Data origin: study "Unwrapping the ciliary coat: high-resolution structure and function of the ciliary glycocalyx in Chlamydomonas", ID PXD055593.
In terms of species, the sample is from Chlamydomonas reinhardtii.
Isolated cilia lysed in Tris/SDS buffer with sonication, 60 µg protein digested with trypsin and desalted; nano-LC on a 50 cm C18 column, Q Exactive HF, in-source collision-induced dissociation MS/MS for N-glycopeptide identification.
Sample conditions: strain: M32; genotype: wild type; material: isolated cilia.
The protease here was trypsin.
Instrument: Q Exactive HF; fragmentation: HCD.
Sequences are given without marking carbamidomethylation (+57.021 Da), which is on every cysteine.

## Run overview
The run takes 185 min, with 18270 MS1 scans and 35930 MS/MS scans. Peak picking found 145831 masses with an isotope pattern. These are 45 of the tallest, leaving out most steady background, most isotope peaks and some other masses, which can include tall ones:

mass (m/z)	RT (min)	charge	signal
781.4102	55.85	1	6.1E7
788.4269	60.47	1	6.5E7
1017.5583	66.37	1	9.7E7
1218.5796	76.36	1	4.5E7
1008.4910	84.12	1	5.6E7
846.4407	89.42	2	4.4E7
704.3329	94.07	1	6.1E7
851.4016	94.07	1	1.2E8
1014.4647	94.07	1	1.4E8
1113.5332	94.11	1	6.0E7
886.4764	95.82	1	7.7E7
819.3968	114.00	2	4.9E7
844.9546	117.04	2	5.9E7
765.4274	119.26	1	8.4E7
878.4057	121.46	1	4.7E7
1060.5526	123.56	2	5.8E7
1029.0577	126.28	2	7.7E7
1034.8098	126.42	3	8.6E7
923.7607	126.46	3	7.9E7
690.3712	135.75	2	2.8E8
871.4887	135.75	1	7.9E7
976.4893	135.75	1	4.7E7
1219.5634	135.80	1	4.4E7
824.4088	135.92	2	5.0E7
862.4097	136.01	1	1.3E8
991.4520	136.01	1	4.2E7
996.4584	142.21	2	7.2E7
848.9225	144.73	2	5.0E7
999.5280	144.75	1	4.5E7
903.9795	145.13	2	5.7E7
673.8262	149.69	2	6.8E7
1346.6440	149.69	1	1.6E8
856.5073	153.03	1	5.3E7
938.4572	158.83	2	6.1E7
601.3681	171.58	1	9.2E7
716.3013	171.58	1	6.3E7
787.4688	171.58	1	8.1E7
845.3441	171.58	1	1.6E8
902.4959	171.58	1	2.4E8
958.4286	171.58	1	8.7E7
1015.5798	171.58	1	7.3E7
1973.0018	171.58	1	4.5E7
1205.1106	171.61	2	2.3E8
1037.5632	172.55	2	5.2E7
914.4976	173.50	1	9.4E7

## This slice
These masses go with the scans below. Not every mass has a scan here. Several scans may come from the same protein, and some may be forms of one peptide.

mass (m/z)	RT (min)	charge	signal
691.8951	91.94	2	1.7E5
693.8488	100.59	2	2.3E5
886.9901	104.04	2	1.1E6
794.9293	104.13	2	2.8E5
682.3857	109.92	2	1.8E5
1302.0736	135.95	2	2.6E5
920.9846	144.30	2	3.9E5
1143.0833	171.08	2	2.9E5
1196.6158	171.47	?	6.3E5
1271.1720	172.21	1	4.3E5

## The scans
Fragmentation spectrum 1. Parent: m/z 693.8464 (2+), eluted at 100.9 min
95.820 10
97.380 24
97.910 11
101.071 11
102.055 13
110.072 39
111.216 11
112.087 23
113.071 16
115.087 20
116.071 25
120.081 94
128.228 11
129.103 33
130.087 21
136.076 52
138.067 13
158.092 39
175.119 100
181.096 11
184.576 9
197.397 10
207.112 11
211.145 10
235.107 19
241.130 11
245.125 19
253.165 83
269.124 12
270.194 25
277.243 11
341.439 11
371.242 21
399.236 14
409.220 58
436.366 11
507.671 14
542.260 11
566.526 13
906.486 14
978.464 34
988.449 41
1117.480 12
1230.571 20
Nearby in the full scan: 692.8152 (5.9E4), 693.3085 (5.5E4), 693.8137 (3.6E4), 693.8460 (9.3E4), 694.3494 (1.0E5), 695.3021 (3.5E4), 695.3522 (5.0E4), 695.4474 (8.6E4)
Assignments: y1 +R at 175.119 | y3 +FS at 409.220 | y8 at 988.449 | y9 +E at 1117.480 | b2 +IR at 270.194 | b3 +E at 399.236 | b8 at 978.464 | y1-17 at 158.092 | y2-17 at 245.125 | b2-17 at 253.165 | a3 at 371.242 | internal FS-28 at 207.112 | internal FS at 235.107 | imm(E) at 102.055 | imm(R-17) at 112.087 | imm(F) at 120.081 | imm(Y) at 136.076
Proposed sequence: IREPFGYDFSR, 90%

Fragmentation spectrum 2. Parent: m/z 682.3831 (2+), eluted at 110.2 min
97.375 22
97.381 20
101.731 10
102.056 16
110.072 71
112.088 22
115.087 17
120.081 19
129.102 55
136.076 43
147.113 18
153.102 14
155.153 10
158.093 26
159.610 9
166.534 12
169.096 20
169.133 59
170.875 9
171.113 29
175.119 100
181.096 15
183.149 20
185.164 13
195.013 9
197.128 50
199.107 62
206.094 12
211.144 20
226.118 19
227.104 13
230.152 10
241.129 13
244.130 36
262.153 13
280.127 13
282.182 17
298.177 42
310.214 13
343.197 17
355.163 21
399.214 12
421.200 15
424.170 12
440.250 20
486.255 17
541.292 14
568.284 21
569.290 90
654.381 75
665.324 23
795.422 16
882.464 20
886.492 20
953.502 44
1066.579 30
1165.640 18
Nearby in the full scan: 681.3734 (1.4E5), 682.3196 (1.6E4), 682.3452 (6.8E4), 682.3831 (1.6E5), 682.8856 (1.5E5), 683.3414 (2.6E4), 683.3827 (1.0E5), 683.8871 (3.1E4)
Assignments: y1 +R at 175.119 | y7 at 795.422 | y8 +S at 882.464 | y9 +A at 953.502 | y10 +L at 1066.579 | y11 +V at 1165.640 | b2 +TP at 199.107 | b3 +V at 298.177 | y1-17 at 158.093 | b2-18 at 181.096 | a2 at 171.113 | internal PVL at 310.214 | imm(R-17) at 112.088 | imm(Y) at 136.076
Proposed sequence: TPVLASSVTYIGR, 99%

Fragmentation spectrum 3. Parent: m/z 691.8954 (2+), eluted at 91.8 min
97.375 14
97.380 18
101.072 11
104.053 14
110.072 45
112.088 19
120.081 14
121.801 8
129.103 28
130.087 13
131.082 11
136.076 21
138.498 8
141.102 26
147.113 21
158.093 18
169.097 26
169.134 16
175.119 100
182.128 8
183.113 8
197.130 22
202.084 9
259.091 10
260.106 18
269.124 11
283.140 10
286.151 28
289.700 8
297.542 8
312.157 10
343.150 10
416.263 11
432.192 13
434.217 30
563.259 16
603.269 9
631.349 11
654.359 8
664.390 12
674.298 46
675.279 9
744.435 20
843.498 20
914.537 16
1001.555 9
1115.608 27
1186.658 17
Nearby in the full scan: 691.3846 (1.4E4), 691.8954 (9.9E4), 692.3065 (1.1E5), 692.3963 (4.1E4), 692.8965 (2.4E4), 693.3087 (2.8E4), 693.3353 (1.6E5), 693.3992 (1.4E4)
Assignments: y1 +R at 175.119 | y3 +LQ at 416.263 | y5 +SQ at 631.349 | y6 +I at 744.435 | y7 +V at 843.498 | y8 +A at 914.537 | y9 +S at 1001.555 | y10 +N at 1115.608 | y11 +A at 1186.658 | b2 +VP at 197.130 | y1-17 at 158.093 | y2-17 at 286.151 | a2 at 169.134 | internal PAN at 283.140 | imm(Q) at 101.072 | imm(R-17) at 112.088
Proposed sequence: VPANSAVISQLQR, 99%

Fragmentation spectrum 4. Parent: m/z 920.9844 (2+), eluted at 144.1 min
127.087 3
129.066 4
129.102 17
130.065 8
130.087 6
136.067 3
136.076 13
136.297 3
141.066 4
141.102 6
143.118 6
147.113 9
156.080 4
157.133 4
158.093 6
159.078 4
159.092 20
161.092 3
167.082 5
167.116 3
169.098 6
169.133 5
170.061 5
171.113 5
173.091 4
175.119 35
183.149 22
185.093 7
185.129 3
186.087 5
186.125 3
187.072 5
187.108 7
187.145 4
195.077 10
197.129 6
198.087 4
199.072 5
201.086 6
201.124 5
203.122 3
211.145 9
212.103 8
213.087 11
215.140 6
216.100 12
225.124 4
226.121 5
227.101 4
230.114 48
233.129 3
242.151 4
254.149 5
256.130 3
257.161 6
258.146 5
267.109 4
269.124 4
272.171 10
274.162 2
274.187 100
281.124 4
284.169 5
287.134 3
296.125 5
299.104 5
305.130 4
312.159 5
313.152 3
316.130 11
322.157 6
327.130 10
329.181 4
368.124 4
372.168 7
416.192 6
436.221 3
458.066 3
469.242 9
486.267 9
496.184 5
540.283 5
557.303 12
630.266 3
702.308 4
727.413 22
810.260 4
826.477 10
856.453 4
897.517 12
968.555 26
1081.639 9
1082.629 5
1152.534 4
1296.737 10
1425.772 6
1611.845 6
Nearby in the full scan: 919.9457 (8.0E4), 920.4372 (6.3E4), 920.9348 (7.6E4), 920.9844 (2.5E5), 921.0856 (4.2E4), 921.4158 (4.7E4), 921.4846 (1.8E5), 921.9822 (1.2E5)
Assignments: y1 +R at 175.119 | y2 +V at 274.187 | y4 +PD at 486.267 | y5 +A at 557.303 | y7 +GL at 727.413 | y8 +V at 826.477 | y9 +A at 897.517 | y10 +A at 968.555 | y11 +L at 1081.639 | y13 +SQ at 1296.737 | y14 +E at 1425.772 | y15 +W at 1611.845 | b2 +TQ at 230.114 | b3 +W at 416.192 | y1-17 at 158.093 | y2-17 at 257.161 | y4-17 at 469.242 | y5-17 at 540.283 | b2-18 at 212.103 | b2-17 at 213.087 | internal AP-28 at 141.102 | internal AV-28 at 143.118 | internal LA-28 at 157.133 | internal AP at 169.098 | internal AV at 171.113 | internal LA at 185.129 | internal SQ-18 at 198.087 | internal SQ at 216.100 | internal QL at 242.151 | internal WE at 316.130 | internal SQL at 329.181 | imm(W) at 159.092
Proposed sequence: TQWESQLAAVGLAPDVR, 99%

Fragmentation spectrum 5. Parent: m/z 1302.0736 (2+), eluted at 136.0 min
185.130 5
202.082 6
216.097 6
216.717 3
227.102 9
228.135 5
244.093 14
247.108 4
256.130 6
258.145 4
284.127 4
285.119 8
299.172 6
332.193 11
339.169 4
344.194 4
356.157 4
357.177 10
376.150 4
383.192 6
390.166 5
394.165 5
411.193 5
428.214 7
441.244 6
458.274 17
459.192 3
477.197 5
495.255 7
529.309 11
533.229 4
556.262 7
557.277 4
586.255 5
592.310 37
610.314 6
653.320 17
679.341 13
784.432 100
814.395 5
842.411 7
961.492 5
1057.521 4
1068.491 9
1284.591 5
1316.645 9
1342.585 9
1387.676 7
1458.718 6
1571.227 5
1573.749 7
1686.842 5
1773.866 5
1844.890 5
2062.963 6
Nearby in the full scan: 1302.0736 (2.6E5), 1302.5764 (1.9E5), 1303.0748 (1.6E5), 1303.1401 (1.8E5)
Assignments: y3 +GQK at 332.193 | y4 +Y at 495.255 | y5 +P at 592.310 | y6 +S at 679.341 | y7 +Y at 842.411 | y9 +PE at 1068.491 | y12 +GGC at 1342.585 | b2 +SN at 202.082 | y2-17 at 258.145 | b3-18 at 285.119 | b4-18 at 356.157 | internal PEY at 390.166 | internal PEYS at 477.197
Proposed sequence: SNTATEYTFFVGGCPEYSPYGQK, 90%

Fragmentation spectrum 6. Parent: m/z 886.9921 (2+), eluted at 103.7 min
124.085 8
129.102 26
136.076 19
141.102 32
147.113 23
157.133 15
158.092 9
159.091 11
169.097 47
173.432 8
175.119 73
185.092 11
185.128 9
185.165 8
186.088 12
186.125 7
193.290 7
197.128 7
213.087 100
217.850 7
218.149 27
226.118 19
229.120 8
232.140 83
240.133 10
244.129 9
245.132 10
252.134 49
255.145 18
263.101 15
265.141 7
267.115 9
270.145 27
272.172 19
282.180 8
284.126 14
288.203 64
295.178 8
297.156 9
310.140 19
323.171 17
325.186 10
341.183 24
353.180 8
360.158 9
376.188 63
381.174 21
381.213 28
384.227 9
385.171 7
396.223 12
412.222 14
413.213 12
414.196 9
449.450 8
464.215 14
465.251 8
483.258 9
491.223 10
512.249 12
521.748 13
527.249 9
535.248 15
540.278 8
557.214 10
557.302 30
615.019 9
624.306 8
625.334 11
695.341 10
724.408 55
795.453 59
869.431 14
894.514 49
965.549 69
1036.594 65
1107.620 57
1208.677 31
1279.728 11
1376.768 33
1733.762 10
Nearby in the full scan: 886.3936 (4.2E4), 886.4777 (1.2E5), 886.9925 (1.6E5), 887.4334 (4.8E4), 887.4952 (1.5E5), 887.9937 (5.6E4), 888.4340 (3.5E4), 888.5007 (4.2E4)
Assignments: y1 +R at 175.119 | y2 +P at 272.172 | y8 at 724.408 | y9 +A at 795.453 | y10 +V at 894.514 | y11 +A at 965.549 | y12 +A at 1036.594 | y13 +A at 1107.620 | y14 +T at 1208.677 | y15 +A at 1279.728 | y16 +P at 1376.768 | b2 +LA at 185.128 | b3 +P at 282.180 | y1-17 at 158.092 | y2-17 at 255.145 | a2 at 157.133 | internal PAG at 226.118 | internal APA at 240.133 | internal ATA at 244.129 | internal PAT-18 at 252.134 | internal PAT at 270.145 | internal APD at 284.126 | internal APAG at 297.156 | internal PDP at 310.140 | internal PAGV at 325.186 | internal PATA at 341.183 | internal APDP at 381.174 | internal DPAT at 385.171 | internal PAGVA at 396.223 | internal PATAAA at 483.258
Proposed sequence: LAPDPATAAAVAPAGVAGPR, 99%

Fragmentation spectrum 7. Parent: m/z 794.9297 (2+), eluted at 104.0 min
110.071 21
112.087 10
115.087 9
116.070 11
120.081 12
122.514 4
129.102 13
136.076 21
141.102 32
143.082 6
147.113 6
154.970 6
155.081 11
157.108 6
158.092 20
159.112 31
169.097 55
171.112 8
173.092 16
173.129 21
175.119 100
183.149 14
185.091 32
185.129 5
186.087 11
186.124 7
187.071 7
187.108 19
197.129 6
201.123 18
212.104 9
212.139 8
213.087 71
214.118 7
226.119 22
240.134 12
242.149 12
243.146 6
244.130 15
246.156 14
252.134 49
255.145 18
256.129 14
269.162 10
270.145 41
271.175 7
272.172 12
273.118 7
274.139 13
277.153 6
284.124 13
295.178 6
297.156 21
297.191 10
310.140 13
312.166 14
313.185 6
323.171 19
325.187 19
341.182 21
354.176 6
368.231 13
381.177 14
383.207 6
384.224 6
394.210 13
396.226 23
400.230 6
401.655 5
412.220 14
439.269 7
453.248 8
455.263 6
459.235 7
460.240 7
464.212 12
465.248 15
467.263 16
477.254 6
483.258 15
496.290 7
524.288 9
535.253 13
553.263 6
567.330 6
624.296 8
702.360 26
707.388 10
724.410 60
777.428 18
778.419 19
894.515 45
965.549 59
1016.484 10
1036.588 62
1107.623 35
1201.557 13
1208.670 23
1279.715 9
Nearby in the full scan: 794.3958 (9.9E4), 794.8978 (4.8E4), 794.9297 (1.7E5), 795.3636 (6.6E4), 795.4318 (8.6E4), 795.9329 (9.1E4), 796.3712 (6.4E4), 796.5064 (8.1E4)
Against scan 6, this peptide measures about 184.12 Da lighter. Shared peaks include that scan's y2, y8, y10, y11, y12, y13, y14 and y15.
Assignments: y1 +R at 175.119 | y2 +P at 272.172 | y4 +AG at 400.230 | y8 at 724.410 | y10 +VA at 894.515 | y11 +A at 965.549 | y12 +A at 1036.588 | y13 +A at 1107.623 | y14 +T at 1208.670 | y15 +A at 1279.715 | b2 +PD at 213.087 | b3 +P at 310.140 | b4 +A at 381.177 | b6 +TA at 553.263 | b7 +A at 624.296 | y1-18 at 157.108 | y1-17 at 158.092 | y2-17 at 255.145 | y3-17 at 312.166 | y4-17 at 383.207 | y8-17 at 707.388 | y9-17 at 778.419 | b5-18 at 464.212 | b6-18 at 535.253 | a2 at 185.091 | internal AAA at 214.118 | internal PAG at 226.119 | internal APA at 240.134 | internal AAV at 242.149 | internal ATA at 244.130 | internal PAT-18 at 252.134 | internal PAT at 270.145 | internal DPA at 284.124 | internal APAG at 297.156 | internal AAAV at 313.185 | internal PAGV at 325.187 | internal PATA at 341.182 | internal PAGVA at 396.226 | internal PATAA at 412.220 | internal PAGVAG at 453.248 | internal PATAAA at 483.258 | imm(R-17) at 112.087
Proposed sequence: PDPATAAAVAPAGVAGPR, 99%

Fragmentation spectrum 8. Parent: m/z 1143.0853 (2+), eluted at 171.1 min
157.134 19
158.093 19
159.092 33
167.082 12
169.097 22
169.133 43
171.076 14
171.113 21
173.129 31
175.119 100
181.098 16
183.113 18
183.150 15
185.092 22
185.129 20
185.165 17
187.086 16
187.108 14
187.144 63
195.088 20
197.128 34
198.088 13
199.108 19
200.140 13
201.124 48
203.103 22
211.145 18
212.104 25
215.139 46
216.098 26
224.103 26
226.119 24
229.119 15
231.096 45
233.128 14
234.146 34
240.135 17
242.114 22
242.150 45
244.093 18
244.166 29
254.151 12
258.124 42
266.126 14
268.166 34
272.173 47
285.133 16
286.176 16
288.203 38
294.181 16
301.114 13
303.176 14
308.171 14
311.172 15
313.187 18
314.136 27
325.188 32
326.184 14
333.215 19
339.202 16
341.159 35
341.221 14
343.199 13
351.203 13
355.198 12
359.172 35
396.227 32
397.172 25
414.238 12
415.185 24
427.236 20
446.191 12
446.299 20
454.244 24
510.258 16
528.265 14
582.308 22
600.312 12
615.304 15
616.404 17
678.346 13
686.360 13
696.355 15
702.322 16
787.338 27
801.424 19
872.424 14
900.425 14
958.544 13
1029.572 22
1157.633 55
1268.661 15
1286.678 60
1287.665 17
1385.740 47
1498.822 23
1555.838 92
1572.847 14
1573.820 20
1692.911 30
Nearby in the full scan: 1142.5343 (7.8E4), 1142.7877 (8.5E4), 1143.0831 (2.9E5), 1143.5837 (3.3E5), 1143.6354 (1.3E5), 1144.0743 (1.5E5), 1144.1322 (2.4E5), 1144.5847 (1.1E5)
Assignments: y1 +R at 175.119 | y2 +L at 288.203 | y9 at 958.544 | y10 +A at 1029.572 | y12 +GA at 1157.633 | y13 +E at 1286.678 | y14 +V at 1385.740 | y15 +L at 1498.822 | y16 +G at 1555.838 | y17 +H at 1692.911 | b2 +TE at 231.096 | b4 +SQ at 446.191 | b7 +FHG at 787.338 | b8 +L at 900.425 | y1-17 at 158.093 | y6-17 at 686.360 | y13-18 at 1268.661 | a2 at 203.103 | a8 at 872.424 | internal ALT-18 at 268.166 | internal ALT at 286.176 | internal HGL at 308.171 | internal LTQ-18 at 325.188 | internal LTQ at 343.199 | internal ALTQ at 414.238
Proposed sequence: TESQFHGLVEGAAAALTQGELR, 99%

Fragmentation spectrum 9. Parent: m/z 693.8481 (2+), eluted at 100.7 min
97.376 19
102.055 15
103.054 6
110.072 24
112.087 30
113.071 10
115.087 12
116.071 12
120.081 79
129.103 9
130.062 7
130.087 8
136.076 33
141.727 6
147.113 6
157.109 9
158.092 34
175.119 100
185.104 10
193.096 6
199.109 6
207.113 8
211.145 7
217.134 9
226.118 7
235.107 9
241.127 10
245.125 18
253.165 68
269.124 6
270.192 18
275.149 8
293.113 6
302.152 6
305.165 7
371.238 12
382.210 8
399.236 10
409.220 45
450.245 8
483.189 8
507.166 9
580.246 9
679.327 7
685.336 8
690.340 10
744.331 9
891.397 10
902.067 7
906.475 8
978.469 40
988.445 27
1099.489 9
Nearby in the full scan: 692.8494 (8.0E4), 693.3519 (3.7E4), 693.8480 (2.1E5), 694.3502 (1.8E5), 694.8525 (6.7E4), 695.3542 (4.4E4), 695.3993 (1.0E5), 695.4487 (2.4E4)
The same precursor as scan 1 and at about the same time. Recurring here: scan 1's b2, b3, b8, y1, y3 and y8.
Assignments: y1 +R at 175.119 | y3 +FS at 409.220 | y6 +GYD at 744.331 | y7 +F at 891.397 | y8 +P at 988.445 | b2 +IR at 270.192 | b3 +E at 399.236 | b8 at 978.469 | y1-18 at 157.109 | y1-17 at 158.092 | y2-17 at 245.125 | y9-18 at 1099.489 | b2-17 at 253.165 | b3-17 at 382.210 | a3 at 371.238 | prec-17^2 at 685.336 | internal FS-28 at 207.113 | internal FS at 235.107 | internal PFG at 302.152 | internal FGYD at 483.189 | imm(E) at 102.055 | imm(R-17) at 112.087 | imm(F) at 120.081 | imm(Y) at 136.076
Proposed sequence: IREPFGYDFSR, 99%

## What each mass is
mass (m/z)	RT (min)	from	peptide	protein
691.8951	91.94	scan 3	VPANSAVISQLQR	Central apparatus associated protein C1a-86 (Q45QX3)
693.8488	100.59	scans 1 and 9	IREPFGYDFSR	Central apparatus associated protein C1a-86 (Q45QX3)
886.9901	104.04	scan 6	LAPDPATAAAVAPAGVAGPR	Central apparatus associated protein C1a-86 (Q45QX3)
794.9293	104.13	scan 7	PDPATAAAVAPAGVAGPR	Central apparatus associated protein C1a-86 (Q45QX3)
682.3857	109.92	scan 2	TPVLASSVTYIGR	YHYH domain-containing protein (A0A2K3DA91)
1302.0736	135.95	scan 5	SNTATEYTFFVGGCPEYSPYGQK	YHYH domain-containing protein (A0A2K3DA91)
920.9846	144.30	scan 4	TQWESQLAAVGLAPDVR	Central apparatus associated protein C1a-86 (Q45QX3)
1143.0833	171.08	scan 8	TESQFHGLVEGAAAALTQGELR	Central apparatus associated protein C1a-86 (Q45QX3)
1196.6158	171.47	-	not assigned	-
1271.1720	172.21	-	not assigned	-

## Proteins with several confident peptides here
- Scans 1, 3, 4, 6, 7, 8 and 9: 6 peptides of Central apparatus associated protein C1a-86 (CHLRE_02g112100v5, Q45QX3). These scans cover residues 62-74, 239-255, 258-279, 396-406 and 673-692 of its 835 residues.
- Scans 2 and 5: 2 peptides of YHYH domain-containing protein (CHLRE_10g437000v5, A0A2K3DA91). These scans cover residues 44-66 and 83-95 of its 380 residues.